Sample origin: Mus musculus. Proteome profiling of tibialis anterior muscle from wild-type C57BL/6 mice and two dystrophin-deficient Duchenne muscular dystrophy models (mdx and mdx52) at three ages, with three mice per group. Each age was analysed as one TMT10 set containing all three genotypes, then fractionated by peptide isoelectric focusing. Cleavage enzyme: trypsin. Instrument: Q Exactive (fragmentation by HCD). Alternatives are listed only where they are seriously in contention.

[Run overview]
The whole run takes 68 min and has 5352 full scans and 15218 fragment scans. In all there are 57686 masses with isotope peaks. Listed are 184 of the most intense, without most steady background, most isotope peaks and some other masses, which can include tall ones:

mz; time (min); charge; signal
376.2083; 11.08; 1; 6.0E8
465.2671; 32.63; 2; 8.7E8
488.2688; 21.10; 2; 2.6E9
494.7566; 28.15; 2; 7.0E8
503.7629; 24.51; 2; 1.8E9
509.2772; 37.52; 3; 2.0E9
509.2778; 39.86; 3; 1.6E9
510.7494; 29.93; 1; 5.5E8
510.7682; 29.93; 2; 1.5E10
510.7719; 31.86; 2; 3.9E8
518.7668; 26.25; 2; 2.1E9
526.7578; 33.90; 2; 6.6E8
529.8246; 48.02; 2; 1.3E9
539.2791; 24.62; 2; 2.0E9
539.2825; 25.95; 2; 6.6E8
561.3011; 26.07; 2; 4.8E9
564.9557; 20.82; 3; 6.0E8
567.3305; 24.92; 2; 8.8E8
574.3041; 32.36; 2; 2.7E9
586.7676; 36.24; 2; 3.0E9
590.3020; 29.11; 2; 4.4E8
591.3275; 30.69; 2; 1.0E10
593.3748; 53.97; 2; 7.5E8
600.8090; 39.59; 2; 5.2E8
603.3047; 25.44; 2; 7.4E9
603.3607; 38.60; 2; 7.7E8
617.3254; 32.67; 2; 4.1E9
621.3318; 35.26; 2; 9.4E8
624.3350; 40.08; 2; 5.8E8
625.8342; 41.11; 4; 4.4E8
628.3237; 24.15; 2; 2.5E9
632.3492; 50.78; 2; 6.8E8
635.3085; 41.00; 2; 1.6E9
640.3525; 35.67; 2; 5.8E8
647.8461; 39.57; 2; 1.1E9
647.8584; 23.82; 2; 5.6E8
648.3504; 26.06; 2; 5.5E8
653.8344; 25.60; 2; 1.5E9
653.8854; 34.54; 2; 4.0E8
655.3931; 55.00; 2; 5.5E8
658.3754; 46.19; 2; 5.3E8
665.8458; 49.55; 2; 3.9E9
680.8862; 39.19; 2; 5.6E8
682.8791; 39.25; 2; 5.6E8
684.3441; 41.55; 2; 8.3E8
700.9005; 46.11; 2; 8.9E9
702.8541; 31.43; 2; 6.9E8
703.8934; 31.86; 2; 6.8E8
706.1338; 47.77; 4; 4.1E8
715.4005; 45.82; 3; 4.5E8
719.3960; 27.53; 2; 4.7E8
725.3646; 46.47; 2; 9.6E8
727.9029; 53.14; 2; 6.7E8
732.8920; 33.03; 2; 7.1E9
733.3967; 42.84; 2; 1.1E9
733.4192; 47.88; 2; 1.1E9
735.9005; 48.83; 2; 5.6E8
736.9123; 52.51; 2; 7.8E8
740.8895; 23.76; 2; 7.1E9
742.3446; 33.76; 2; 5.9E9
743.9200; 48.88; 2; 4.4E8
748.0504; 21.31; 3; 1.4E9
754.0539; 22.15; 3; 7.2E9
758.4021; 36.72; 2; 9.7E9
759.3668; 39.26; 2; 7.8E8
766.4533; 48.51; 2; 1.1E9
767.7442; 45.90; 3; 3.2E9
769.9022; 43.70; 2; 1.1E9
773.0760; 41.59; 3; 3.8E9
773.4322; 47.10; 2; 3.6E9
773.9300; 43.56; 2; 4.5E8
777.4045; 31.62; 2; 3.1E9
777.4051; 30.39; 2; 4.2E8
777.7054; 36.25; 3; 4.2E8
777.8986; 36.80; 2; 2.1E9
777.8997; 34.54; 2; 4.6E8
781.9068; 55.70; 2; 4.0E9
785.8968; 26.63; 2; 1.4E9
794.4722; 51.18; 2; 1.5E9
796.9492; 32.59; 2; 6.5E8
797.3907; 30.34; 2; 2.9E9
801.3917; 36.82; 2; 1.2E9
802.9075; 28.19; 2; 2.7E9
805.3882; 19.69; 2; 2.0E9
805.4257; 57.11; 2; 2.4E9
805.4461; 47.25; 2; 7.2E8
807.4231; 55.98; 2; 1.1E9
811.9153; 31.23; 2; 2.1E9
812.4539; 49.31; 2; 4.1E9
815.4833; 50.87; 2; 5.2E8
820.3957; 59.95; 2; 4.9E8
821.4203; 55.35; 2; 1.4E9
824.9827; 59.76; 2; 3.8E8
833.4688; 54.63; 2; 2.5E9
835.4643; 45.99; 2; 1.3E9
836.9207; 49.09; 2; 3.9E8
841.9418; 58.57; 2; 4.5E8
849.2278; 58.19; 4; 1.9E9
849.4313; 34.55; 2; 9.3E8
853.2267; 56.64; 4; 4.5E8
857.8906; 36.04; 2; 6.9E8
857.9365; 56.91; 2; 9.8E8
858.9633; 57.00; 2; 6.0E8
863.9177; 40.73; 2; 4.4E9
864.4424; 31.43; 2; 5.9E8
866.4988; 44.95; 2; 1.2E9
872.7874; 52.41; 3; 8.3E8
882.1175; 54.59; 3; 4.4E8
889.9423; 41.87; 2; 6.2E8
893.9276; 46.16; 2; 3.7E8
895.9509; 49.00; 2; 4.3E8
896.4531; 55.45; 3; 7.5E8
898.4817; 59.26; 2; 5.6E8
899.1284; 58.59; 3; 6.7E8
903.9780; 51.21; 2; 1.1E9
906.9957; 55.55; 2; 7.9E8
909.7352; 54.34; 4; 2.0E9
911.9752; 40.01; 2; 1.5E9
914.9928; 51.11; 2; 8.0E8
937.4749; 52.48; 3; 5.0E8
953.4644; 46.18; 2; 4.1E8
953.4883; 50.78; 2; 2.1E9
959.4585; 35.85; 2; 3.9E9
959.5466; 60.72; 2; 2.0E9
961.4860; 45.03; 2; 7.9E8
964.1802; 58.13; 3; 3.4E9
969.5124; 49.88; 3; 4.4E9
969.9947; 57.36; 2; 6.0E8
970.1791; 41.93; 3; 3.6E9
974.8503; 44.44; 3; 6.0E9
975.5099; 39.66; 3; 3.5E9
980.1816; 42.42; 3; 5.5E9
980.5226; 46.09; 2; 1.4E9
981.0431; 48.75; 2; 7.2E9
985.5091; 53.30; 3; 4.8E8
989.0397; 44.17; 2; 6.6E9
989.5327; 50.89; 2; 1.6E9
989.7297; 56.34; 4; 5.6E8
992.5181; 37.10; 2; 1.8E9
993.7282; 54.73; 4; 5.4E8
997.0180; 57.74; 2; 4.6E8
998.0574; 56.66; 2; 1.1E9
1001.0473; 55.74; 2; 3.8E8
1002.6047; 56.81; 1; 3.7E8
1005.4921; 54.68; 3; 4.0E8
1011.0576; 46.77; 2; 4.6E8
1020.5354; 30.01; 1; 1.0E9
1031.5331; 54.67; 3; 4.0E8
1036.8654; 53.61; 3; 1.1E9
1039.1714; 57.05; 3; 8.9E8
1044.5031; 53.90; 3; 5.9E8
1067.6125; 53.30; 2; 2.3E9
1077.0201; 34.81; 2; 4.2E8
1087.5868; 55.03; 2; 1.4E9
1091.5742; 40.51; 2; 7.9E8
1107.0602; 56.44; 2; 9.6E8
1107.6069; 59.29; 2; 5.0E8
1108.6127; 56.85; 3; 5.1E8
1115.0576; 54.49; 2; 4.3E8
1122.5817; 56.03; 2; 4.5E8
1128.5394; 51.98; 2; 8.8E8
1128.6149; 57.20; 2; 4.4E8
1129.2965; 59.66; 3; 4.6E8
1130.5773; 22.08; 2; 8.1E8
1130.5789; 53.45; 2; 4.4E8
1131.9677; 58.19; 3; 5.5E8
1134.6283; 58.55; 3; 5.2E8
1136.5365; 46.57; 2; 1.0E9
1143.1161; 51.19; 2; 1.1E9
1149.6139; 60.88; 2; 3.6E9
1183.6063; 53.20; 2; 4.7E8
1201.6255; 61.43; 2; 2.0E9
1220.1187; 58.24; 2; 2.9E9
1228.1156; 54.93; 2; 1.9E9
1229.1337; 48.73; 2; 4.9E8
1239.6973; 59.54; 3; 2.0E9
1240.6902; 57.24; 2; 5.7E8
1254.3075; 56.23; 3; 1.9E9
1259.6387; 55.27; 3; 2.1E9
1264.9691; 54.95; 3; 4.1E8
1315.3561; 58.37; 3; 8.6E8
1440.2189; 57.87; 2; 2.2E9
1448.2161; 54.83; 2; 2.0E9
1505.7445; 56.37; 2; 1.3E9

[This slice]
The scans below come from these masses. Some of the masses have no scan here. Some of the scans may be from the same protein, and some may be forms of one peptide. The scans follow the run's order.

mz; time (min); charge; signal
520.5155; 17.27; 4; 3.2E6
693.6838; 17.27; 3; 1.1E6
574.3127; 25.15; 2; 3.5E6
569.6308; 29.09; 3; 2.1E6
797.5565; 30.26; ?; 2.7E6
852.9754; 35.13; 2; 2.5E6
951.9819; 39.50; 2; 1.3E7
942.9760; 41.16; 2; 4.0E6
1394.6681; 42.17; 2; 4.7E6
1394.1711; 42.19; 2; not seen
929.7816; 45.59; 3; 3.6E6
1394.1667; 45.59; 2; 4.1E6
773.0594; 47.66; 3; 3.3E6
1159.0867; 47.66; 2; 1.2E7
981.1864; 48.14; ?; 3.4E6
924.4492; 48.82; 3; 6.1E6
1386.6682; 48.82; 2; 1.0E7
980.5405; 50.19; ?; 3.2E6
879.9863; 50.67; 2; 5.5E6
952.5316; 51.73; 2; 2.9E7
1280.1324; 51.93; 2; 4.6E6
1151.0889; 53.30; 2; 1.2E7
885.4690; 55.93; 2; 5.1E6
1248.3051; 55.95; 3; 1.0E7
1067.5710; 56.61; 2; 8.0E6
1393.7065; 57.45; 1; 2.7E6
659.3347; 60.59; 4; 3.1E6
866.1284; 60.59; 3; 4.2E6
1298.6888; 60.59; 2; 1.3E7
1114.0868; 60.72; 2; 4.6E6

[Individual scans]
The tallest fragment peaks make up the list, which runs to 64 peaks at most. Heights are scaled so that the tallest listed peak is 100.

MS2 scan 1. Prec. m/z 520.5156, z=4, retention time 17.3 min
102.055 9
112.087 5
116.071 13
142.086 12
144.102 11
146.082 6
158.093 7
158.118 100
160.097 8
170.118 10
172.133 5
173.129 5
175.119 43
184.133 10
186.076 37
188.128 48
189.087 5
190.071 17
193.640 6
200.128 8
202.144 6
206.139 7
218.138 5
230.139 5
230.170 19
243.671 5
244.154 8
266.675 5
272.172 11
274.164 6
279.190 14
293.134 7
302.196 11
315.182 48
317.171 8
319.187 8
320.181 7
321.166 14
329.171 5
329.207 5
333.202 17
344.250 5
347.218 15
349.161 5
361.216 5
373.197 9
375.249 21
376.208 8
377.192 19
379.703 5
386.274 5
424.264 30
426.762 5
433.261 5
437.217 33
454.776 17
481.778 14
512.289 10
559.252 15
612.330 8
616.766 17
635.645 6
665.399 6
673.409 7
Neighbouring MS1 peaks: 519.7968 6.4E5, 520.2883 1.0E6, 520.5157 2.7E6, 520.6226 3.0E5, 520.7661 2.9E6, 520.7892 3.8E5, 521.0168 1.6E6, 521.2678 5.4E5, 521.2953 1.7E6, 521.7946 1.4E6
Annotated peaks: [(175.119, "y1"), (424.264, "y5^2"), (481.778, "y6^2"), (386.274, "b1"), (193.640, "b1^2"), (315.182, "b3^2"), (379.703, "b4^2"), (437.217, "b5^2"), (559.252, "b7^2"), (616.766, "b8^2"), (635.645, "b12^3"), (158.093, "y1-NH3"), (612.330, "b3-NH3"), (673.409, "internal DSLK(tmt)"), (102.055, "imm E"), (112.087, "imm R-NH3"), (230.170, "cleaved tag")]
Putative IDs:
* (tmt)-RQDEDEDDSLK(tmt)DR (0.99)
Protein: FRY like transcription coactivator (Fryl, F8VQ05)

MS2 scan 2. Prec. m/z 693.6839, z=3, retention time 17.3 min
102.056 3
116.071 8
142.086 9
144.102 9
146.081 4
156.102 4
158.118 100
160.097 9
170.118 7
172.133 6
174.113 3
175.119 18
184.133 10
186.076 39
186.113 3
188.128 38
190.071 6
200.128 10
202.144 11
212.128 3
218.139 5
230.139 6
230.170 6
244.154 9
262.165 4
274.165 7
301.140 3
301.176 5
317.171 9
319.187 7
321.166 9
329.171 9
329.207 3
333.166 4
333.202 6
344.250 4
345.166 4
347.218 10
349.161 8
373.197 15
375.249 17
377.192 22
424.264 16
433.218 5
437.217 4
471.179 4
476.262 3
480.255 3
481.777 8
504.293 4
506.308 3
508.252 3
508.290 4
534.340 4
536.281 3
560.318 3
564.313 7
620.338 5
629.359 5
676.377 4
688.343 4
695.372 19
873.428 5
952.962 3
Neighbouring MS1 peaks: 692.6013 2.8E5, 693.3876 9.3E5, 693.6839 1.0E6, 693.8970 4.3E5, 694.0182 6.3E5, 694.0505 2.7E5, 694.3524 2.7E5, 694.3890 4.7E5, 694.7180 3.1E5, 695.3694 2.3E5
Same neutral mass as scan 1, at another charge and at about the same time. Recurring here: scan 1's b5^2, y1, y5^2 and y6^2.
Annotated peaks: [(175.119, "y1"), (424.264, "y5^2"), (481.777, "y6^2"), (629.359, "b3"), (873.428, "b5"), (437.217, "b5^2"), (952.962, "b12^2"), (102.056, "imm E"), (230.170, "cleaved tag")]
Putative IDs:
* (tmt)-RQDEDEDDSLK(tmt)DR (0.90)
Protein: FRY like transcription coactivator (Fryl, F8VQ05)

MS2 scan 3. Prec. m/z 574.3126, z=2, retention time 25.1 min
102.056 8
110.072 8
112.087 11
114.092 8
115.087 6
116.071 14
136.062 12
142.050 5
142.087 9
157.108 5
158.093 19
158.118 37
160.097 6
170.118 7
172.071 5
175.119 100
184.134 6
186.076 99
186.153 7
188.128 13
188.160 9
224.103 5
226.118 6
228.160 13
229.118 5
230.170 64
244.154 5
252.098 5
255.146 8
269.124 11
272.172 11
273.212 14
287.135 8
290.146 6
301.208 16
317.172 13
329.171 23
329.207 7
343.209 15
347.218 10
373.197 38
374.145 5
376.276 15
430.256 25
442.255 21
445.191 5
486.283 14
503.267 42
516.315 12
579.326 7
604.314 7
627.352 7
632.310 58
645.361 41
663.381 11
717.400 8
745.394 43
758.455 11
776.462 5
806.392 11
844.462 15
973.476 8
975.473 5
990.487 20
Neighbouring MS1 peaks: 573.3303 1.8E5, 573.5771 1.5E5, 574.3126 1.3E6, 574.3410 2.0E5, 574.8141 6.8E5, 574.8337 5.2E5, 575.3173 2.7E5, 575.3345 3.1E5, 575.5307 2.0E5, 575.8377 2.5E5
Annotated peaks: [(175.119, "y1"), (516.315, "y4"), (645.361, "y5"), (301.208, "b1"), (503.267, "b3"), (632.310, "b4"), (745.394, "b5"), (844.462, "b6"), (157.108, "y1-H2O"), (158.093, "y1-NH3"), (287.135, "y2-NH3"), (627.352, "y5-H2O"), (273.212, "a1"), (604.314, "a4"), (717.400, "a5"), (445.191, "internal SDEL"), (102.056, "imm E"), (112.087, "imm R-NH3"), (230.170, "cleaved tag")]
Putative IDs:
* (tmt)-ASDELVER (0.99)
Protein: Sentrin-specific protease 7 (Senp7, Q8BUH8)

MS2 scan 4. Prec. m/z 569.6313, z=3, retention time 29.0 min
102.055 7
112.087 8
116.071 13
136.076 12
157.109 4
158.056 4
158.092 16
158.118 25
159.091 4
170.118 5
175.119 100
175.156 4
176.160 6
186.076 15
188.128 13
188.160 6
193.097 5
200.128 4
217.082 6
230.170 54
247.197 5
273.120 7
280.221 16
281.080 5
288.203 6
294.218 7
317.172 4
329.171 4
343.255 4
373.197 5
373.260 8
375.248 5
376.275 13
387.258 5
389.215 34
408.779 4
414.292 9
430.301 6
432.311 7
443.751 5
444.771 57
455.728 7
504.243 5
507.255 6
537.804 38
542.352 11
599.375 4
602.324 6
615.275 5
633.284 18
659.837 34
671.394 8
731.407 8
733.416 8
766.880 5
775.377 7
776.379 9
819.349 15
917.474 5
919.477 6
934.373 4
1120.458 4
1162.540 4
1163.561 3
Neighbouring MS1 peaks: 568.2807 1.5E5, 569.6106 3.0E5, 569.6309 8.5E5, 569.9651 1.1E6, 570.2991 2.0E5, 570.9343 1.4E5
Annotated peaks: [(175.119, "y1"), (389.215, "y3"), (504.243, "y4"), (633.284, "y5"), (819.349, "y7"), (934.373, "y8"), (1120.458, "y9"), (294.218, "b1^2"), (387.258, "b2^2"), (444.771, "b3^2"), (537.804, "b5^2"), (602.324, "b6^2"), (659.837, "b7^2"), (766.880, "b9^2"), (157.109, "y1-H2O"), (158.092, "y1-NH3"), (273.120, "y2-NH3"), (615.275, "y5-H2O"), (102.055, "imm E"), (112.087, "imm R-NH3"), (159.091, "imm W"), (230.170, "cleaved tag")]
Putative IDs:
* (tmt)-K(tmt)WDADEDVDR (0.99)
Protein: Glucose-induced degradation protein 4 homolog (Gid4, Q9CPY6)

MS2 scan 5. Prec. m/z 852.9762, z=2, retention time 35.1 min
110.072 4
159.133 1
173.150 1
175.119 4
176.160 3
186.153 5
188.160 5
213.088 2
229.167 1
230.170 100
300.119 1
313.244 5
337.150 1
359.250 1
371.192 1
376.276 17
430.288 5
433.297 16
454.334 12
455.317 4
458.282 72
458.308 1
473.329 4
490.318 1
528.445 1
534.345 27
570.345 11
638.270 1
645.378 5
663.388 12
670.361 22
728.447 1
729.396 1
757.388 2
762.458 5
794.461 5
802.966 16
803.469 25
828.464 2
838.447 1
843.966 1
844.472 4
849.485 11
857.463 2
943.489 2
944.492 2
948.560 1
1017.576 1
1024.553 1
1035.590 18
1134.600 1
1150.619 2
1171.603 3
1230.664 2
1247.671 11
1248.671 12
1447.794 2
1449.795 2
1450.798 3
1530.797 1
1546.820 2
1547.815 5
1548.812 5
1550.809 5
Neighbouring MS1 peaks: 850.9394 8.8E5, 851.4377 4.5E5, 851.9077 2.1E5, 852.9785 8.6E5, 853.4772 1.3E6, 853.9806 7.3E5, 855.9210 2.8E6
Annotated peaks: [(376.276, "y1"), (433.297, "y2"), (534.345, "y3"), (663.388, "y4"), (762.458, "y5"), (849.485, "y6"), (948.560, "y7"), (1035.590, "y8"), (1150.619, "y9"), (1247.671, "y10"), (458.282, "b1"), (670.361, "b3"), (757.388, "b4"), (943.489, "b6"), (1171.603, "b8"), (359.250, "y1-NH3"), (645.378, "y4-H2O"), (1017.576, "y8-H2O"), (838.447, "b5-H2O"), (1024.553, "b7-H2O"), (430.288, "a1"), (729.396, "a4"), (843.966, "precursor-H2O^2"), (213.088, "internal PD"), (300.119, "internal PDS"), (230.170, "cleaved tag"), (1248.671, "y10 isotope")]
Putative IDs:
* (tmt)-K(succ)PDSVSVETGK(tmt) (0.90)
Protein: Myosin-binding protein C, fast-type (Mybpc2, Q5XKE0)

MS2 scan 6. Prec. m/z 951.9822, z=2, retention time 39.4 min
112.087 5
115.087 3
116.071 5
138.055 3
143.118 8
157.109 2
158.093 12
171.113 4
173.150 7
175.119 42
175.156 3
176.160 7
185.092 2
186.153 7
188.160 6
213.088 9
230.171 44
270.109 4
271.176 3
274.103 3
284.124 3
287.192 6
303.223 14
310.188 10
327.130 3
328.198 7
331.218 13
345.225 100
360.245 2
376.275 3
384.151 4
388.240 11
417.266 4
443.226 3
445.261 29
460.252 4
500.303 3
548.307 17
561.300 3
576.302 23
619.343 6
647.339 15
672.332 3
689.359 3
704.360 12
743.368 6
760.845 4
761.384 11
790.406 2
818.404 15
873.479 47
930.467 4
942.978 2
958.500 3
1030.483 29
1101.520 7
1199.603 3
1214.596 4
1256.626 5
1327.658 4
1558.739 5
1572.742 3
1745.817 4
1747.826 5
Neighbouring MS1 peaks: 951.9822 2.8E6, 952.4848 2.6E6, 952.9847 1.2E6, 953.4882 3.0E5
Annotated peaks: [(175.119, "y1"), (345.225, "y3"), (460.252, "y4"), (561.300, "y5"), (689.359, "y6"), (873.479, "y8"), (1199.603, "y12"), (1256.626, "y13"), (1327.658, "y14"), (1572.742, "y17"), (331.218, "b1"), (388.240, "b2"), (445.261, "b3"), (576.302, "b4"), (647.339, "b5"), (704.360, "b6"), (761.384, "b7"), (818.404, "b8"), (1030.483, "b10"), (1101.520, "b11"), (1214.596, "b12"), (1558.739, "b15"), (157.109, "y1-H2O"), (158.093, "y1-NH3"), (271.176, "y2-NH3"), (328.198, "y3-NH3"), (443.226, "y4-NH3"), (672.332, "y6-NH3"), (743.368, "b7-H2O"), (303.223, "a1"), (360.245, "a2"), (417.266, "a3"), (548.307, "a4"), (619.343, "a5"), (790.406, "a8"), (942.978, "precursor-H2O^2"), (143.118, "internal GL-CO"), (171.113, "internal GL"), (185.092, "internal PD-CO"), (213.088, "internal PD"), (270.109, "internal GPD"), (274.103, "internal TDG"), (284.124, "internal PDA"), (327.130, "internal GGPD"), (112.087, "imm R-NH3"), (230.171, "cleaved tag")]
Putative IDs:
* (tmt)-TGGMAGGGPDALQTDGLR (0.99)
Protein: Synaptopodin-2 (Synpo2, Q91YE8)

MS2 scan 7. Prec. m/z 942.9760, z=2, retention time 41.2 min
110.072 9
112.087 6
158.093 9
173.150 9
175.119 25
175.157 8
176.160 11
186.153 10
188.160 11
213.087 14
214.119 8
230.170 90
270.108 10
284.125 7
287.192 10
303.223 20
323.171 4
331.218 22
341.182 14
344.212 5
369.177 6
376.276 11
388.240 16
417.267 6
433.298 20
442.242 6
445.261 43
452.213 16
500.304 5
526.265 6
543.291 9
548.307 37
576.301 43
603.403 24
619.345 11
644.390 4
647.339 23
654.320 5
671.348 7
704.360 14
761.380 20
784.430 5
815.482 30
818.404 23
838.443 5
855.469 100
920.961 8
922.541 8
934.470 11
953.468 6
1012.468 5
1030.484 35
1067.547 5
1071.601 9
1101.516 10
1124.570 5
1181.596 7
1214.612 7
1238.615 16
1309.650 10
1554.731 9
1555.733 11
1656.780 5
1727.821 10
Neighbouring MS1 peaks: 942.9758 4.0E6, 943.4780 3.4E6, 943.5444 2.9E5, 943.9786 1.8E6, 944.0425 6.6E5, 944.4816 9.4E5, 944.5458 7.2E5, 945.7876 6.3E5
Against scan 6, this peptide measures about 18.01 Da lighter. The peaks in common include that scan's b5, b6, b7, b8, b10, b11, b12 and y1. Shifted by that mass: that scan's y4 to 442.242, y5 to 543.291, y6 to 671.348, y8 to 855.469, y12 to 1181.596.
Annotated peaks: [(175.119, "y1"), (442.242, "y4"), (543.291, "y5"), (671.348, "y6"), (784.430, "y7"), (855.469, "y8"), (1067.547, "y10"), (1124.570, "y11"), (1181.596, "y12"), (1238.615, "y13"), (1309.650, "y14"), (1554.731, "y17"), (331.218, "b1"), (388.240, "b2"), (445.261, "b3"), (576.301, "b4"), (647.339, "b5"), (704.360, "b6"), (761.380, "b7"), (818.404, "b8"), (1030.484, "b10"), (1101.516, "b11"), (1214.612, "b12"), (158.093, "y1-NH3"), (526.265, "y5-NH3"), (654.320, "y6-NH3"), (838.443, "y8-NH3"), (953.468, "y9-NH3"), (1012.468, "b10-H2O"), (303.223, "a1"), (417.267, "a3"), (548.307, "a4"), (619.345, "a5"), (934.470, "precursor-NH3^2"), (213.087, "internal PD"), (270.108, "internal GPD"), (284.125, "internal PDA"), (369.177, "internal TD(-h2o)GL"), (112.087, "imm R-NH3"), (230.170, "cleaved tag"), (1555.733, "y17 isotope")]
Putative IDs:
* (tmt)-TGGMAGGGPDALQTD(-h2o)GLR (0.85)
Protein: Synaptopodin-2 (Synpo2, Q91YE8)

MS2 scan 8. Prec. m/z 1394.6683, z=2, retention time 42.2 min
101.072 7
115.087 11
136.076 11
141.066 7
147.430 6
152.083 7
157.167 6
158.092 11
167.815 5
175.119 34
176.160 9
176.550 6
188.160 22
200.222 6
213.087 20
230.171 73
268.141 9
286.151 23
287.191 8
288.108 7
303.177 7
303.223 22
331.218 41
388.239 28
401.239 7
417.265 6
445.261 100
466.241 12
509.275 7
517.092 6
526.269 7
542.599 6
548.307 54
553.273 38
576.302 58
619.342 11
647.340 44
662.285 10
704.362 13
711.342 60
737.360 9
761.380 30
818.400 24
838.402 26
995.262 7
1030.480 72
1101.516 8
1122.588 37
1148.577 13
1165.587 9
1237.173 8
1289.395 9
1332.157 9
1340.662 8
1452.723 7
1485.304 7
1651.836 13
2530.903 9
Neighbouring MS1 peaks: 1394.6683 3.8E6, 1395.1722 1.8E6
Annotated peaks: [(175.119, "y1"), (303.177, "y2"), (466.241, "y3"), (553.273, "y4"), (331.218, "b1"), (388.239, "b2"), (445.261, "b3"), (576.302, "b4"), (647.340, "b5"), (704.362, "b6"), (761.380, "b7"), (818.400, "b8"), (1030.480, "b10"), (1101.516, "b11"), (158.092, "y1-NH3"), (286.151, "y2-NH3"), (737.360, "y6-CH4SO"), (838.402, "y7-CH4SO"), (303.223, "a1"), (417.265, "a3"), (548.307, "a4"), (619.342, "a5"), (213.087, "internal PD"), (101.072, "imm Q"), (136.076, "imm Y"), (230.171, "cleaved tag")]
Putative IDs:
* (tmt)-TGGMAGGGPDALQ(deam)TDGLRTM(ox)TSYQR picked at isotope +1 (0.85)
* (tmt)-TGGMAGGGPDALQTDGLRTM(ox)TSYQR picked at isotope +2 (0.05)
The extra dalton could be deamidation or an isotope peak.
Protein: Synaptopodin-2 (Synpo2, Q91YE8)

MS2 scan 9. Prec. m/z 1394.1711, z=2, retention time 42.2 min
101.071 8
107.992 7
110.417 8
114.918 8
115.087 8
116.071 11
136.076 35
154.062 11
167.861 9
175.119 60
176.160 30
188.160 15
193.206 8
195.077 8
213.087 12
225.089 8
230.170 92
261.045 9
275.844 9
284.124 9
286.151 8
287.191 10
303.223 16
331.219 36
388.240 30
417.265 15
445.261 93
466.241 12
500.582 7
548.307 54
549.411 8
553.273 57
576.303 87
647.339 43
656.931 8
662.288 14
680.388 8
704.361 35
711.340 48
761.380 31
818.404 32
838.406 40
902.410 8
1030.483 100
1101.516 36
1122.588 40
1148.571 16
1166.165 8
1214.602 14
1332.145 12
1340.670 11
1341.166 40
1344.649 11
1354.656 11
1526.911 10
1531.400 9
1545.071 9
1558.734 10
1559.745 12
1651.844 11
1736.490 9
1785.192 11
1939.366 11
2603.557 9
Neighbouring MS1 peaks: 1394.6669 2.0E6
Annotated peaks: [(175.119, "y1"), (466.241, "y3"), (553.273, "y4"), (902.410, "y7"), (331.219, "b1"), (388.240, "b2"), (445.261, "b3"), (576.303, "b4"), (647.339, "b5"), (704.361, "b6"), (761.380, "b7"), (818.404, "b8"), (1030.483, "b10"), (1101.516, "b11"), (1214.602, "b12"), (1558.734, "b15"), (286.151, "y2-NH3"), (838.406, "y7-CH4SO"), (303.223, "a1"), (417.265, "a3"), (548.307, "a4"), (213.087, "internal PD"), (284.124, "internal PDA"), (101.071, "imm Q"), (136.076, "imm Y"), (230.170, "cleaved tag"), (1559.745, "b15 isotope")]
Putative IDs:
* (tmt)-TGGMAGGGPDALQTDGLRTM(ox)TSYQR picked at isotope +1 (0.70)
* (tmt)-TGGMAGGGPDALQ(deam)TDGLRTM(ox)TSYQR (0.30)
The extra dalton could be deamidation or an isotope peak.
Protein: Synaptopodin-2 (Synpo2, Q91YE8)

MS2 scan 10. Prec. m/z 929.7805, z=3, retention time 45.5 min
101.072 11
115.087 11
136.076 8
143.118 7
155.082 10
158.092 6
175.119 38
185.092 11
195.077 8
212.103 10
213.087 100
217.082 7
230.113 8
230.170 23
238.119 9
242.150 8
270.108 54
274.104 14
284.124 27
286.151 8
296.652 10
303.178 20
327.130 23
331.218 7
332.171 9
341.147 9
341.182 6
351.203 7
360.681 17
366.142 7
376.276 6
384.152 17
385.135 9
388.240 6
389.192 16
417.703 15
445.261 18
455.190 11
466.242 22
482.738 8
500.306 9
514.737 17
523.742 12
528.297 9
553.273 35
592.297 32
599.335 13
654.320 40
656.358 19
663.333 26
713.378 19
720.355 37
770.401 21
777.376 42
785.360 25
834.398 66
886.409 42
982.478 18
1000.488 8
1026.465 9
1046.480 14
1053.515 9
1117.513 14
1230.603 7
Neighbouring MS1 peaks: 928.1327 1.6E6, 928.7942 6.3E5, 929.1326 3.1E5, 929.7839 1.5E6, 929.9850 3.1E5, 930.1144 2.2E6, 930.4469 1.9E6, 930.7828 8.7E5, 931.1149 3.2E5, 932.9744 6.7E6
Against scan 6, this peptide measures about 884.37 Da heavier. The peaks in common include that scan's b1, b2, b3 and y1.
Annotated peaks: [(175.119, "y1"), (303.178, "y2"), (466.242, "y3"), (553.273, "y4"), (654.320, "y5"), (785.360, "y6"), (886.409, "y7"), (331.218, "b1"), (388.240, "b2"), (445.261, "b3"), (592.297, "b4"), (663.333, "b5"), (720.355, "b6"), (777.376, "b7"), (834.398, "b8"), (1046.480, "b10"), (1117.513, "b11"), (1230.603, "b12"), (158.092, "y1-NH3"), (286.151, "y2-NH3"), (528.297, "b4-CH4SO"), (599.335, "b5-CH4SO"), (656.358, "b6-CH4SO"), (713.378, "b7-CH4SO"), (770.401, "b8-CH4SO"), (982.478, "b10-CH4SO"), (1053.515, "b11-CH4SO"), (155.082, "internal GP"), (185.092, "internal PD-CO"), (212.103, "internal GGP"), (213.087, "internal PD"), (217.082, "internal TD"), (270.108, "internal GPD"), (274.104, "internal TDG"), (284.124, "internal PDA"), (327.130, "internal GGPD"), (341.147, "internal GPDA"), (101.072, "imm Q"), (136.076, "imm Y"), (230.170, "cleaved tag")]
Putative IDs:
* (tmt)-TGGM(ox)AGGGPDALQ(deam)TDGLRTMTSYQR (0.80)
* (tmt)-TGGM(ox)AGGGPDALQTDGLRTMTSYQR picked at isotope +1 (0.10)
The extra dalton could be deamidation or an isotope peak.
Protein: Synaptopodin-2 (Synpo2, Q91YE8)

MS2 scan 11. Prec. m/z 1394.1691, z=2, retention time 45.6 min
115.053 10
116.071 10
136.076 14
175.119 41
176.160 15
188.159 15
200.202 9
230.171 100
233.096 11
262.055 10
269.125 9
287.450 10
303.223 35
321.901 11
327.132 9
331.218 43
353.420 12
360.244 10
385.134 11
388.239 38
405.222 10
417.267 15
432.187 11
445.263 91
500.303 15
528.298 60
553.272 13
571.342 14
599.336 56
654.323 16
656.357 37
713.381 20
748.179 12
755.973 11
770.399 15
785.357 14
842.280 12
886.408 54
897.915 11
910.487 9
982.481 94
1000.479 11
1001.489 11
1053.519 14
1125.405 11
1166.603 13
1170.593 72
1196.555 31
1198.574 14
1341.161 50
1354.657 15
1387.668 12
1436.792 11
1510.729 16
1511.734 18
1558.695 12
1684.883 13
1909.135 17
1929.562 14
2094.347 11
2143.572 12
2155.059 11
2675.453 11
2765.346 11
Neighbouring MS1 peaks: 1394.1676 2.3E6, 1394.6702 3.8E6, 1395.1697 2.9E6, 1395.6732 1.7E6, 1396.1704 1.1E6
Annotated peaks: [(175.119, "y1"), (553.272, "y4"), (654.323, "y5"), (785.357, "y6"), (886.408, "y7"), (331.218, "b1"), (388.239, "b2"), (445.263, "b3"), (528.298, "b4-CH4SO"), (599.336, "b5-CH4SO"), (656.357, "b6-CH4SO"), (713.381, "b7-CH4SO"), (770.399, "b8-CH4SO"), (982.481, "b10-CH4SO"), (1053.519, "b11-CH4SO"), (1166.603, "b12-CH4SO"), (1558.695, "b15-NH3"), (303.223, "a1"), (360.244, "a2"), (417.267, "a3"), (269.125, "internal GGGP"), (327.132, "internal GGPD"), (136.076, "imm Y"), (230.171, "cleaved tag")]
Putative IDs:
* (tmt)-TGGM(ox)AGGGPDALQ(deam)TDGLRTMTSYQR (0.45)
* (tmt)-TGGM(ox)AGGGPDALQTDGLRTMTSYQR picked at isotope +1 (0.10)
The extra dalton could be deamidation or an isotope peak.
Protein: Synaptopodin-2 (Synpo2, Q91YE8), if the peptide is right

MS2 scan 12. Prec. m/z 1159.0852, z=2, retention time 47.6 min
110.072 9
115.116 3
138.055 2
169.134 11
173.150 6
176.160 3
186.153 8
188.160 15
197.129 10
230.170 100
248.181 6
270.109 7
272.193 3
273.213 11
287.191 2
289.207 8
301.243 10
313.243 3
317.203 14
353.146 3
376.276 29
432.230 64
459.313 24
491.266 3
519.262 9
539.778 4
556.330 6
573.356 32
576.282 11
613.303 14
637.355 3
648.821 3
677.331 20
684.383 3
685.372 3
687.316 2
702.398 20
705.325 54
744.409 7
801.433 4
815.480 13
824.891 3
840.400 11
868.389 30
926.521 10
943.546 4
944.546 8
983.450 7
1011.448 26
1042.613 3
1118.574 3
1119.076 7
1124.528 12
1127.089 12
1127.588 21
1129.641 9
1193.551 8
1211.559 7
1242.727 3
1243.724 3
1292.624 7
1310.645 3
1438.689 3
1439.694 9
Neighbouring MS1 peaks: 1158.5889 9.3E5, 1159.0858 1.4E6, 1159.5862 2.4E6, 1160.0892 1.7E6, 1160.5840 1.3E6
Annotated peaks: [(376.276, "y1"), (637.355, "y3"), (317.203, "b1"), (432.230, "b2"), (519.262, "b3"), (576.282, "b4"), (705.325, "b5"), (868.389, "b6"), (1011.448, "b7"), (1124.528, "b8"), (1211.559, "b9"), (1438.689, "b11"), (459.313, "y2-CH4SO"), (573.356, "y3-CH4SO"), (702.398, "y4-CH4SO"), (815.480, "y5-CH4SO"), (943.546, "y6-CH4SO"), (1042.613, "y7-CH4SO"), (1129.641, "y8-CH4SO"), (1242.727, "y9-CH4SO"), (687.316, "b5-H2O"), (1193.551, "b9-H2O"), (1292.624, "b10-H2O"), (289.207, "a1"), (491.266, "a3"), (677.331, "a5"), (983.450, "a7"), (1127.089, "precursor-CH4SO^2"), (230.170, "cleaved tag"), (1127.588, "precursor-CH4SO^2 isotope"), (1243.724, "y9-CH4SO isotope")]
Putative IDs:
* (tmt)-SDSGEYE(me)LSVQIENM(ox)K(tmt) (0.90)
Protein: Myosin-binding protein C, fast-type (Mybpc2, Q5XKE0)

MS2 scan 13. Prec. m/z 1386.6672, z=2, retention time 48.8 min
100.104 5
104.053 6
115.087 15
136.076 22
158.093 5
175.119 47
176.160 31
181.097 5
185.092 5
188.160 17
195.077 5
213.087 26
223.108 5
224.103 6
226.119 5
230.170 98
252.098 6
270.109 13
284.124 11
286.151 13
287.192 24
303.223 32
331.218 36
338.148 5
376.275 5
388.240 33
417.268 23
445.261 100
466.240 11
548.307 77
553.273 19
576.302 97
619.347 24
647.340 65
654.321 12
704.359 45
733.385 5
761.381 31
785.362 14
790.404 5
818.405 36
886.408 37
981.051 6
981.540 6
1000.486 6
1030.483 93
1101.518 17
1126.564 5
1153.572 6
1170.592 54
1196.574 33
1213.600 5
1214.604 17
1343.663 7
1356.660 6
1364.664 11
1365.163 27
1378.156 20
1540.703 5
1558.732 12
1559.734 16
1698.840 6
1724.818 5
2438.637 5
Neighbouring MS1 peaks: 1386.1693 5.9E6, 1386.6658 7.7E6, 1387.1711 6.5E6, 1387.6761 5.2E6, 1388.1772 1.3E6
Annotated peaks: [(175.119, "y1"), (466.240, "y3"), (553.273, "y4"), (654.321, "y5"), (785.362, "y6"), (886.408, "y7"), (331.218, "b1"), (388.240, "b2"), (445.261, "b3"), (576.302, "b4"), (647.340, "b5"), (704.359, "b6"), (761.381, "b7"), (818.405, "b8"), (1030.483, "b10"), (1101.518, "b11"), (1214.604, "b12"), (1559.734, "b15"), (158.093, "y1-NH3"), (286.151, "y2-NH3"), (1540.703, "y13-NH3"), (1724.818, "y15-NH3"), (303.223, "a1"), (417.268, "a3"), (548.307, "a4"), (619.347, "a5"), (733.385, "a7"), (790.404, "a8"), (185.092, "internal PD-CO"), (213.087, "internal PD"), (270.109, "internal GPD"), (284.124, "internal PDA"), (104.053, "imm M"), (136.076, "imm Y"), (230.170, "cleaved tag")]
Putative IDs:
* (tmt)-TGGMAGGGPDALQ(deam)TDGLRTMTSYQR picked at isotope +1 (0.90)
Protein: Synaptopodin-2 (Synpo2, Q91YE8)

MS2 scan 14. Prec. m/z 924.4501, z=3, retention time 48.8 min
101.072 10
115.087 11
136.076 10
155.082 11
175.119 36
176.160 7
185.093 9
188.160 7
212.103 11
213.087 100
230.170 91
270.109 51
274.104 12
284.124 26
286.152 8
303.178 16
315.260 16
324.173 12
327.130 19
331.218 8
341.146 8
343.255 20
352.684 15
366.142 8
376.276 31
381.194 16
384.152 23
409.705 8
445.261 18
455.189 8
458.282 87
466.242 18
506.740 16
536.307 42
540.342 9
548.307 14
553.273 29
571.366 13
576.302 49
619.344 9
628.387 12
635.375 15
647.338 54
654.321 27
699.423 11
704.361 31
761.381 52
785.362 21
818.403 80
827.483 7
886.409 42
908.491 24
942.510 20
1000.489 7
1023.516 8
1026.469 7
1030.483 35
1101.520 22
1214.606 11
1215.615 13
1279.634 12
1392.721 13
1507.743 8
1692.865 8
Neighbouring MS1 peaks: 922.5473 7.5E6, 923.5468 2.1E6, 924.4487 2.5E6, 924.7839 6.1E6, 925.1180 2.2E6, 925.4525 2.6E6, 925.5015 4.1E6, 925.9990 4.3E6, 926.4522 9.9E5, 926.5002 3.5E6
Relative to scan 6, the neutral mass is about 868.38 Da heavier. Recurring here: that scan's b5, b6, b7, b8, b10, b11, b12 and y1.
Annotated peaks: [(175.119, "y1"), (303.178, "y2"), (466.242, "y3"), (553.273, "y4"), (654.321, "y5"), (785.362, "y6"), (886.409, "y7"), (331.218, "b1"), (445.261, "b3"), (576.302, "b4"), (647.338, "b5"), (704.361, "b6"), (761.381, "b7"), (818.403, "b8"), (1030.483, "b10"), (1101.520, "b11"), (1214.606, "b12"), (286.152, "y2-NH3"), (548.307, "a4"), (619.344, "a5"), (212.103, "internal GGP"), (270.109, "internal GPD"), (274.104, "internal TDG"), (284.124, "internal PDA"), (327.130, "internal GGPD"), (341.146, "internal GPDA"), (101.072, "imm Q"), (136.076, "imm Y"), (230.170, "cleaved tag"), (1215.615, "b12 isotope")]
Putative IDs:
* (tmt)-TGGMAGGGPDALQ(deam)TDGLRTMTSYQR (0.65)
* (tmt)-TGGMAGGGPDALQTDGLRTMTSYQR picked at isotope +1 (0.25)
The extra dalton could be deamidation or an isotope peak.
Protein: Synaptopodin-2 (Synpo2, Q91YE8)

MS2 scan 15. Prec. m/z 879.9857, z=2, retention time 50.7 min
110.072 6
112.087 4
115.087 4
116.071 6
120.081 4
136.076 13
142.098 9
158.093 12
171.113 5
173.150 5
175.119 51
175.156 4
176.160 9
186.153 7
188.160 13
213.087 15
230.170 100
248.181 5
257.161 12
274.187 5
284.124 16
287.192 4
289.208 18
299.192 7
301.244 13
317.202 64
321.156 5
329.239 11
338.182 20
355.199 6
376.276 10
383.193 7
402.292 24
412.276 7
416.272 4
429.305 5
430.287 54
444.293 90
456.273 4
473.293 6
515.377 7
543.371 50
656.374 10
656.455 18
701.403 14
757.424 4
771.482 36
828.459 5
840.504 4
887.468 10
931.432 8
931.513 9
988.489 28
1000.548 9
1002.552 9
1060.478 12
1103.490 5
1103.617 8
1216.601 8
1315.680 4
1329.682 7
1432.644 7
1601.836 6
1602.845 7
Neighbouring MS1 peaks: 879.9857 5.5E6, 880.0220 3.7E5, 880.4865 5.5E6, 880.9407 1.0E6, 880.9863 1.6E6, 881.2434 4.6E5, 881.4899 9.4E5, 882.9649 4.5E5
Annotated peaks: [(175.119, "y1"), (274.187, "y2"), (444.293, "y4"), (656.374, "y6"), (757.424, "y7"), (828.459, "y8"), (988.489, "y9"), (1216.601, "y11"), (1329.682, "y12"), (317.202, "b1"), (430.287, "b2"), (543.371, "b3"), (656.455, "b4"), (771.482, "b5"), (931.513, "b6"), (1002.552, "b7"), (1315.680, "b10"), (158.093, "y1-NH3"), (257.161, "y2-NH3"), (412.276, "b2-H2O"), (289.208, "a1"), (402.292, "a2"), (515.377, "a3"), (171.113, "internal AV"), (213.087, "internal PD"), (284.124, "internal PDA"), (383.193, "internal PDAV"), (112.087, "imm R-NH3"), (230.170, "cleaved tag")]
Putative IDs:
* (tmt)-SILLDC(cam)ATPDAVVR (0.99)
Protein: E3 ubiquitin-protein ligase RNF213 (Rnf213, E9Q555)
Likely interfering peptide: (tmt)-VSGLDEGLMYEYR (2+), giving y2 338.182, b2 416.272, b3 473.293, b5 701.403, b7 887.468, y7 931.432, b8 1000.548, y8 1060.478, y12 1432.644

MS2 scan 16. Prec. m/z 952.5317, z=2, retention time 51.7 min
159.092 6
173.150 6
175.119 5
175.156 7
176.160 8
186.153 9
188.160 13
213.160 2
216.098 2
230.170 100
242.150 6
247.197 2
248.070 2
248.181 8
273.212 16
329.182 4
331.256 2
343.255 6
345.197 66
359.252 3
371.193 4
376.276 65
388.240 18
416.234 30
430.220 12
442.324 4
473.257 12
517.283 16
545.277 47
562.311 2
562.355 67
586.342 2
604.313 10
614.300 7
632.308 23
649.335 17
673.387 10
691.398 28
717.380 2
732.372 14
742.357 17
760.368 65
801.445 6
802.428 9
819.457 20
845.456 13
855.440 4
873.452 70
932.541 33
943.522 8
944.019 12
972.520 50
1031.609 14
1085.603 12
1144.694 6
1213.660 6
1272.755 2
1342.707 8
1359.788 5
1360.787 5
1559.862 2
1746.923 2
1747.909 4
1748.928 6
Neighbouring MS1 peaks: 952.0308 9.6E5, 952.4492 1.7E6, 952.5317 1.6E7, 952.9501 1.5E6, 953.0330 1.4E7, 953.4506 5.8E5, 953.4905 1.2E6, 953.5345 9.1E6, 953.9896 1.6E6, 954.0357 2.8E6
Annotated peaks: [(376.276, "y1"), (562.355, "y2"), (691.398, "y3"), (819.457, "y4"), (932.541, "y5"), (1031.609, "y6"), (1144.694, "y7"), (1272.755, "y8"), (1359.788, "y9"), (1559.862, "y11"), (345.197, "b1"), (416.234, "b2"), (545.277, "b3"), (632.308, "b4"), (760.368, "b5"), (873.452, "b6"), (972.520, "b7"), (1085.603, "b8"), (1213.660, "b9"), (1342.707, "b10"), (359.252, "y1-NH3"), (673.387, "y3-H2O"), (801.445, "y4-H2O"), (802.428, "y4-NH3"), (614.300, "b4-H2O"), (742.357, "b5-H2O"), (855.440, "b6-H2O"), (388.240, "a2"), (517.283, "a3"), (604.313, "a4"), (732.372, "a5"), (845.456, "a6"), (943.522, "precursor-H2O^2"), (944.019, "precursor-NH3^2"), (213.160, "internal LV"), (216.098, "internal SQ"), (242.150, "internal QL"), (329.182, "internal SQL"), (371.193, "internal LQE"), (159.092, "imm W"), (230.170, "cleaved tag"), (1360.787, "y9 isotope")]
Putative IDs:
* (tmt)-DAESQLVLQEWK(tmt) (0.99)
Protein: 5'-nucleotidase domain-containing protein 3 (Nt5dc3, Q3UHB1)

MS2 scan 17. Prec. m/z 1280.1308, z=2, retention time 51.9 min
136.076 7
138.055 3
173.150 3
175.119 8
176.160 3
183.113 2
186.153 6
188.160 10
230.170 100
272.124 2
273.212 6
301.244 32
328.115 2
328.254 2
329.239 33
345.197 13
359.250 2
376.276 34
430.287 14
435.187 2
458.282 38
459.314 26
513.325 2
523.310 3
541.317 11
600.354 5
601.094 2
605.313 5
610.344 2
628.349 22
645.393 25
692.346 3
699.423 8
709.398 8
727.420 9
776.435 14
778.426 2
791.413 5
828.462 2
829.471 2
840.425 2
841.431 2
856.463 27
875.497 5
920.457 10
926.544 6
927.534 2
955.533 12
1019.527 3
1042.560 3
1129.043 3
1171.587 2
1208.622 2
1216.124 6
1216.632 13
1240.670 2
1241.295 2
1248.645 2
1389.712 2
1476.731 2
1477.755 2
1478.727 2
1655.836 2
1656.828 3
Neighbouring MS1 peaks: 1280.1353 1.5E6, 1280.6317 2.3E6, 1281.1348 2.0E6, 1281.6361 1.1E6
Annotated peaks: [(376.276, "y1"), (523.310, "y2"), (709.398, "y3"), (840.425, "y4"), (329.239, "b1"), (458.282, "b2"), (605.313, "b3"), (692.346, "b4"), (791.413, "b5"), (920.457, "b6"), (1019.527, "b7"), (359.250, "y1-NH3"), (459.314, "y2-CH4SO"), (645.393, "y3-CH4SO"), (776.435, "y4-CH4SO"), (875.497, "y5-CH4SO"), (1476.731, "y11-CH4SO"), (541.317, "b3-CH4SO"), (628.349, "b4-CH4SO"), (727.420, "b5-CH4SO"), (856.463, "b6-CH4SO"), (955.533, "b7-CH4SO"), (1042.560, "b8-CH4SO"), (1655.836, "b14-CH4SO"), (301.244, "a1"), (430.287, "a2"), (230.170, "cleaved tag"), (841.431, "y4 isotope"), (1656.828, "b14-CH4SO isotope")]
Putative IDs:
* (tmt)-VEM(ox)SVEVSEEGAQVMWM(ox)K(tmt) (0.99)
Protein: Myosin-binding protein C, fast-type (Mybpc2, Q5XKE0)

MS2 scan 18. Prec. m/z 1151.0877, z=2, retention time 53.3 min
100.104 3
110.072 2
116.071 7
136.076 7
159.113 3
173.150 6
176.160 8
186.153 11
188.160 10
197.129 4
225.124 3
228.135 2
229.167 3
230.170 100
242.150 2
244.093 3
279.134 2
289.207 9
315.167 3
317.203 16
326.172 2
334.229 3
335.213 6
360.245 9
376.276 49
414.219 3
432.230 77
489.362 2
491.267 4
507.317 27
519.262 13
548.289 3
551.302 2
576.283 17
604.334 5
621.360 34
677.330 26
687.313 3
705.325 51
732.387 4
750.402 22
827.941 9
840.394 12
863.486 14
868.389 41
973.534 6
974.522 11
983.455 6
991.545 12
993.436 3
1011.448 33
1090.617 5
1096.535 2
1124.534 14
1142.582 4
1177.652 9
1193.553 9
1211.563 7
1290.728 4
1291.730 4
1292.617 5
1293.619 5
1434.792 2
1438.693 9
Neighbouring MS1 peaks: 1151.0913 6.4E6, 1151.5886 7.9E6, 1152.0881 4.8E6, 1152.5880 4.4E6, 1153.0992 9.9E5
Relative to scan 12, the neutral mass is about 15.99 Da lighter. Recurring here: that scan's b4, b5, b6, b7, b8, b9, b11 and y1. Moved by the same mass: scan 12's y3 to 621.360.
Annotated peaks: [(376.276, "y1"), (507.317, "y2"), (621.360, "y3"), (750.402, "y4"), (863.486, "y5"), (991.545, "y6"), (1090.617, "y7"), (1177.652, "y8"), (1290.728, "y9"), (317.203, "b1"), (432.230, "b2"), (519.262, "b3"), (576.283, "b4"), (705.325, "b5"), (868.389, "b6"), (1011.448, "b7"), (1124.534, "b8"), (1211.563, "b9"), (1438.693, "b11"), (604.334, "y3-NH3"), (732.387, "y4-H2O"), (973.534, "y6-H2O"), (974.522, "y6-NH3"), (414.219, "b2-H2O"), (687.313, "b5-H2O"), (993.436, "b7-H2O"), (1193.553, "b9-H2O"), (1292.617, "b10-H2O"), (289.207, "a1"), (491.267, "a3"), (548.289, "a4"), (677.330, "a5"), (840.394, "a6"), (983.455, "a7"), (1096.535, "a8"), (1142.582, "precursor-NH3^2"), (228.135, "internal VQ"), (242.150, "internal QI"), (244.093, "internal EN"), (315.167, "internal SVQ"), (136.076, "imm Y"), (230.170, "cleaved tag"), (1291.730, "y9 isotope"), (1293.619, "b10-H2O isotope")]
Putative IDs:
* (tmt)-SDSGEYE(me)LSVQIENMK(tmt) (0.90)
Protein: Myosin-binding protein C, fast-type (Mybpc2, Q5XKE0)

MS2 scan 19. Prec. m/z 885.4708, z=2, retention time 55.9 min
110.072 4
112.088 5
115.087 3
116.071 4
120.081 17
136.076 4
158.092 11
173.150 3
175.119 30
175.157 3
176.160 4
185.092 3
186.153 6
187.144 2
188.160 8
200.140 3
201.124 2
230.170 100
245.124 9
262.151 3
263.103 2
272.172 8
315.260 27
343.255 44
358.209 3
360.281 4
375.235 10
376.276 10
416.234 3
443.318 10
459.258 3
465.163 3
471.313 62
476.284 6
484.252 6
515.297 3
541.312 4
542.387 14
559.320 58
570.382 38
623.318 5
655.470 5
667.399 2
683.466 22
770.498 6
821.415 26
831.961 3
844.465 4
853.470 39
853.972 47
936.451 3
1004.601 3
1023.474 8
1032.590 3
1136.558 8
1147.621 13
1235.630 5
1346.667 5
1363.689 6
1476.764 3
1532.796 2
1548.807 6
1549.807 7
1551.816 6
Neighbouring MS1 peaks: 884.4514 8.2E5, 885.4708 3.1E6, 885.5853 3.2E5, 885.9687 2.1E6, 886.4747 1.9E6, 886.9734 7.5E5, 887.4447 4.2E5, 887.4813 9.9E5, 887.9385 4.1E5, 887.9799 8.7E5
Annotated peaks: [(175.119, "y1"), (262.151, "y2"), (375.235, "y3"), (476.284, "y4"), (623.318, "y5"), (343.255, "b1"), (471.313, "b2"), (570.382, "b3"), (683.466, "b4"), (770.498, "b5"), (1032.590, "b7"), (1147.621, "b8"), (158.092, "y1-NH3"), (245.124, "y2-NH3"), (358.209, "y3-NH3"), (459.258, "y4-NH3"), (559.320, "y5-CH4SO"), (821.415, "y7-CH4SO"), (1023.474, "y9-CH4SO"), (1136.558, "y10-CH4SO"), (1235.630, "y11-CH4SO"), (1363.689, "y12-CH4SO"), (315.260, "a1"), (443.318, "a2"), (542.387, "a3"), (655.470, "a4"), (1004.601, "a7"), (853.470, "precursor-CH4SO^2"), (201.124, "internal IS"), (263.103, "internal DF"), (465.163, "internal SDFD"), (112.088, "imm R-NH3"), (120.081, "imm F"), (230.170, "cleaved tag"), (853.972, "precursor-CH4SO^2 isotope")]
Putative IDs:
* (tmt)-LQVISDFDM(ox)TLSR (0.99)
Protein: 7-methylguanosine phosphate-specific 5'-nucleotidase (Nt5c3b, Q3UFY7)

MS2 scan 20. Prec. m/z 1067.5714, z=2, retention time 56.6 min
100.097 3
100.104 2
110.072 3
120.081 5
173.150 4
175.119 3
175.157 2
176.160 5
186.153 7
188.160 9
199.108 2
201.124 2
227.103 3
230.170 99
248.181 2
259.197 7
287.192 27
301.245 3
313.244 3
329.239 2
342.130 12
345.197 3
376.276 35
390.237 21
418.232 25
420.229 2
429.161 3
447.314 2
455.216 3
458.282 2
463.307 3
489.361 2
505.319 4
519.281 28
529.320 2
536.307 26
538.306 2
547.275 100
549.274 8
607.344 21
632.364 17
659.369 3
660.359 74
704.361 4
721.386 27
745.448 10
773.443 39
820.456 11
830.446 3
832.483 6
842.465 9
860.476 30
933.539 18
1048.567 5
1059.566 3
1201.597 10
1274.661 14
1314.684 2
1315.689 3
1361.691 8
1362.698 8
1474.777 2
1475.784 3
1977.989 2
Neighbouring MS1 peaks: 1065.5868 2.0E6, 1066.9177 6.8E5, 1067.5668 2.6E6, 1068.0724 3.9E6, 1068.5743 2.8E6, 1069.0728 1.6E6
Annotated peaks: [(376.276, "y1"), (536.307, "y2"), (607.344, "y3"), (721.386, "y4"), (820.456, "y5"), (933.539, "y6"), (1048.567, "y7"), (1274.661, "y9"), (1361.691, "y10"), (1474.777, "y11"), (287.192, "b1"), (418.232, "b2"), (547.275, "b3"), (660.359, "b4"), (773.443, "b5"), (860.476, "b6"), (1201.597, "b9"), (1314.684, "b10"), (704.361, "y4-NH3"), (842.465, "b6-H2O"), (259.197, "a1"), (390.237, "a2"), (519.281, "a3"), (632.364, "a4"), (745.448, "a5"), (832.483, "a6"), (199.108, "internal PE-CO"), (201.124, "internal LS"), (227.103, "internal PE"), (342.130, "internal PED"), (429.161, "internal SPED"), (455.216, "internal PEDL"), (230.170, "cleaved tag"), (1315.689, "b10 isotope"), (1362.698, "y10 isotope"), (1475.784, "y11 isotope")]
Putative IDs:
* (tmt)-GMELLSPEDLVNAC(cam)K(tmt) (0.99)
Protein: Vacuolar protein-sorting-associated protein 36 (Vps36, Q91XD6)

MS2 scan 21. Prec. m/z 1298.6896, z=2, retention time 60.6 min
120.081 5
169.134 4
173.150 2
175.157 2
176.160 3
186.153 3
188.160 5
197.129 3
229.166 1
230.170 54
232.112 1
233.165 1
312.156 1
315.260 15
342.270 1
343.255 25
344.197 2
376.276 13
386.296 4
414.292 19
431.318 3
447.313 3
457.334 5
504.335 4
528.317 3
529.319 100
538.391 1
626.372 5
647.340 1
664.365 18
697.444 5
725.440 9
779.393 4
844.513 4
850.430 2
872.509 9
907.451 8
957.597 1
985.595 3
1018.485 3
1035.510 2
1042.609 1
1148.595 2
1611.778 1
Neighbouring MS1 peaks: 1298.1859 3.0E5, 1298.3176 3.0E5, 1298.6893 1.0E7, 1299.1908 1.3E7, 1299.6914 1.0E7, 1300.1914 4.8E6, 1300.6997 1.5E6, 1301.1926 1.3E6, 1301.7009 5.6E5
Annotated peaks: [(376.276, "y1"), (447.313, "y2"), (504.335, "y3"), (664.365, "y4"), (779.393, "y5"), (850.430, "y6"), (907.451, "y7"), (1035.510, "y8"), (1148.595, "y9"), (1611.778, "y13"), (343.255, "b1"), (414.292, "b2"), (529.319, "b3"), (626.372, "b4"), (725.440, "b5"), (872.509, "b6"), (985.595, "b7"), (1042.609, "b8"), (647.340, "y4-NH3"), (1018.485, "y8-NH3"), (315.260, "a1"), (386.296, "a2"), (697.444, "a5"), (844.513, "a6"), (957.597, "a7"), (169.134, "internal PV-CO"), (197.129, "internal PV"), (312.156, "internal DPV"), (344.197, "internal PVF"), (120.081, "imm F"), (230.170, "cleaved tag")]
Putative IDs:
* (tmt)-LADPVFIGFC(cam)VLQGADC(cam)GAK(tmt) (0.99)
Protein: UDP-N-acetylhexosamine pyrophosphorylase-like protein 1 (Uap1l1, Q3TW96)

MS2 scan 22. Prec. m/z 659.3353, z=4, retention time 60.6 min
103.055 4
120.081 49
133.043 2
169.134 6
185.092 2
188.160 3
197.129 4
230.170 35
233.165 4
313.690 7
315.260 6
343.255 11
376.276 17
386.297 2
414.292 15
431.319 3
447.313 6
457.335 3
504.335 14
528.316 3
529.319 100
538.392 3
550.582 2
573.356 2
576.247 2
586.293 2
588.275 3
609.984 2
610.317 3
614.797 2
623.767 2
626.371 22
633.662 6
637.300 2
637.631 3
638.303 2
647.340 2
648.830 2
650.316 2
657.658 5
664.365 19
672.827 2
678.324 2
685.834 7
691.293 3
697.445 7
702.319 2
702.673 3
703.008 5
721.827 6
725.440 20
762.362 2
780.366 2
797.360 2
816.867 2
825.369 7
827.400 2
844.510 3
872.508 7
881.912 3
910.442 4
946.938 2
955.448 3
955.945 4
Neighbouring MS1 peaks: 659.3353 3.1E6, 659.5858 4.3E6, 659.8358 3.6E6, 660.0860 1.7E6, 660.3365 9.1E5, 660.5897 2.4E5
Compared with scan 21, the neutral mass is about 37.95 Da heavier. Recurring here: scan 21's b3, b4, b5, b6, y1, y2, y3 and y4.
Annotated peaks: [(376.276, "y1"), (447.313, "y2"), (504.335, "y3"), (664.365, "y4"), (825.369, "y13^2"), (881.912, "y14^2"), (955.448, "y15^2"), (343.255, "b1"), (414.292, "b2"), (529.319, "b3"), (626.371, "b4"), (725.440, "b5"), (872.508, "b6"), (647.340, "y4-NH3"), (946.938, "y15-NH3^2"), (315.260, "a1"), (386.297, "a2"), (697.445, "a5"), (844.510, "a6"), (169.134, "internal PV-CO"), (197.129, "internal PV"), (120.081, "imm F"), (133.043, "imm C(cam)"), (230.170, "cleaved tag"), (955.945, "y15^2 isotope")]
Putative IDs:
* (tmt)-LADPVFIGFC(cam)VLQGADC(cam)GAK(tmt) and a calcium ion in place of two protons (+37.947 Da), position not fixed by the fragments (0.90)
Protein: UDP-N-acetylhexosamine pyrophosphorylase-like protein 1 (Uap1l1, Q3TW96)

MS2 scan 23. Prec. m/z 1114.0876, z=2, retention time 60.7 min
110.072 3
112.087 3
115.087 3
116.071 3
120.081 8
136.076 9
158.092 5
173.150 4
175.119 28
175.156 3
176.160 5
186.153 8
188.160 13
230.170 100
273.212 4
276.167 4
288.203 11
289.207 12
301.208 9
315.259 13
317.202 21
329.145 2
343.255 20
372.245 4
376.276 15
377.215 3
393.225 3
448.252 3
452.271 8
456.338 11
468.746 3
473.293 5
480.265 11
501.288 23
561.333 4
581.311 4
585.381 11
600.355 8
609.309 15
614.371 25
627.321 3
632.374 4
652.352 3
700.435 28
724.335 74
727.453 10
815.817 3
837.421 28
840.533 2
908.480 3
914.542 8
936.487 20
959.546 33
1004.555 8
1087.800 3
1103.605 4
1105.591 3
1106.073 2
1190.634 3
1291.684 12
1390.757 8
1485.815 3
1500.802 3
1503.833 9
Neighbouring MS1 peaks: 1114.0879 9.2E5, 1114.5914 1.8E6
Annotated peaks: [(175.119, "y1"), (276.167, "y2"), (377.215, "y3"), (448.252, "y4"), (561.333, "y5"), (632.374, "y6"), (1103.605, "y10"), (1190.634, "y11"), (1291.684, "y12"), (1390.757, "y13"), (1503.833, "y14"), (317.202, "b1"), (480.265, "b2"), (609.309, "b3"), (724.335, "b4"), (837.421, "b5"), (936.487, "b6"), (158.092, "y1-NH3"), (1485.815, "y14-H2O"), (289.207, "a1"), (452.271, "a2"), (581.311, "a3"), (329.145, "internal QEA"), (112.087, "imm R-NH3"), (136.076, "imm Y"), (230.170, "cleaved tag")]
Putative IDs:
* (tmt)-SYEDLVTSTLQEALATTR (0.99)
Protein: E3 ubiquitin-protein ligase RNF213 (Rnf213, E9Q555)
Likely interfering peptide: (tmt)-AAELIANSLATAGDGLIELR (2+), giving y2 288.203, b2 372.245, b3 501.288, b4 614.371, y6 700.435, b5 727.453, y15 1500.802

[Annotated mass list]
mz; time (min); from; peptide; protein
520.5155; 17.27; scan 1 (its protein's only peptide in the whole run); (tmt)-RQDEDEDDSLK(tmt)DR; Fryl (rests on one peptide)
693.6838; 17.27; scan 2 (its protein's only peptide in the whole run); (tmt)-RQDEDEDDSLK(tmt)DR; Fryl (rests on one peptide)
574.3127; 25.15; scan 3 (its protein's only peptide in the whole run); (tmt)-ASDELVER; Senp7 (rests on one peptide)
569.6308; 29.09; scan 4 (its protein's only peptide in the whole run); (tmt)-K(tmt)WDADEDVDR; Gid4 (rests on one peptide)
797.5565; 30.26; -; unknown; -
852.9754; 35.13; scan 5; (tmt)-K(succ)PDSVSVETGK(tmt); Mybpc2
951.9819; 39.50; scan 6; (tmt)-TGGMAGGGPDALQTDGLR; Synpo2
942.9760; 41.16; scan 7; (tmt)-TGGMAGGGPDALQTD(-h2o)GLR; Synpo2
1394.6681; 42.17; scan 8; (tmt)-TGGMAGGGPDALQ(deam)TDGLRTM(ox)TSYQR picked at isotope +1; Synpo2
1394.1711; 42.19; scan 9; (tmt)-TGGMAGGGPDALQTDGLRTM(ox)TSYQR picked at isotope +1 (uncertain); Synpo2
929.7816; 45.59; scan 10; (tmt)-TGGM(ox)AGGGPDALQ(deam)TDGLRTMTSYQR (uncertain); Synpo2
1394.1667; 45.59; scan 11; (tmt)-TGGM(ox)AGGGPDALQ(deam)TDGLRTMTSYQR (only a guess); Synpo2, if the peptide is right
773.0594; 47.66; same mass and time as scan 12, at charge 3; (tmt)-SDSGEYE(me)LSVQIENM(ox)K(tmt); Mybpc2
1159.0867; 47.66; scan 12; (tmt)-SDSGEYE(me)LSVQIENM(ox)K(tmt); Mybpc2
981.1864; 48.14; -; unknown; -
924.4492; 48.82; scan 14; (tmt)-TGGMAGGGPDALQ(deam)TDGLRTMTSYQR (uncertain); Synpo2
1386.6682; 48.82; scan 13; (tmt)-TGGMAGGGPDALQ(deam)TDGLRTMTSYQR picked at isotope +1; Synpo2
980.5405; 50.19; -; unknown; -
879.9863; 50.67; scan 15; (tmt)-SILLDC(cam)ATPDAVVR; Rnf213
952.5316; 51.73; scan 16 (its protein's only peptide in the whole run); (tmt)-DAESQLVLQEWK(tmt); Nt5dc3 (rests on one peptide)
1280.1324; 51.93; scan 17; (tmt)-VEM(ox)SVEVSEEGAQVMWM(ox)K(tmt); Mybpc2
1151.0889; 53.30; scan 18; (tmt)-SDSGEYE(me)LSVQIENMK(tmt); Mybpc2
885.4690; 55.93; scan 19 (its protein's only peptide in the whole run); (tmt)-LQVISDFDM(ox)TLSR; Nt5c3b (rests on one peptide)
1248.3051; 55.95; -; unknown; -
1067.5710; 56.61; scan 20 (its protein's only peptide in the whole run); (tmt)-GMELLSPEDLVNAC(cam)K(tmt); Vps36 (rests on one peptide)
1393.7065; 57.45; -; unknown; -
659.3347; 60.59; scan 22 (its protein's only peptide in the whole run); (tmt)-LADPVFIGFC(cam)VLQGADC(cam)GAK(tmt) with a calcium ion in place of two protons (+37.947 Da) (unlocalised); Uap1l1 (rests on one peptide)
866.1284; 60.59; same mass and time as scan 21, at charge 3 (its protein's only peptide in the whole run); (tmt)-LADPVFIGFC(cam)VLQGADC(cam)GAK(tmt); Uap1l1 (rests on one peptide)
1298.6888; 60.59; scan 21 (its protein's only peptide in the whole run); (tmt)-LADPVFIGFC(cam)VLQGADC(cam)GAK(tmt); Uap1l1 (rests on one peptide)
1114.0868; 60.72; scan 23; (tmt)-SYEDLVTSTLQEALATTR; Rnf213

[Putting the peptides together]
- Scans 5, 12, 17 and 18: 3 peptides of Myosin-binding protein C, fast-type (Mybpc2, Q5XKE0). These scans cover residues 53-63, 358-375 and 900-915 of its 1136 residues.
- Scans 6, 7, 8, 9, 10, 13 and 14: 2 peptides of Synaptopodin-2 (Synpo2, Q91YE8). These scans cover residues 507-531 of its 1087 residues. Scan 11 may belong here too.
- Scans 15 and 23: 2 peptides of E3 ubiquitin-protein ligase RNF213 (Rnf213, E9Q555). These scans cover residues 865-882 and 3215-3228 of its 5148 residues.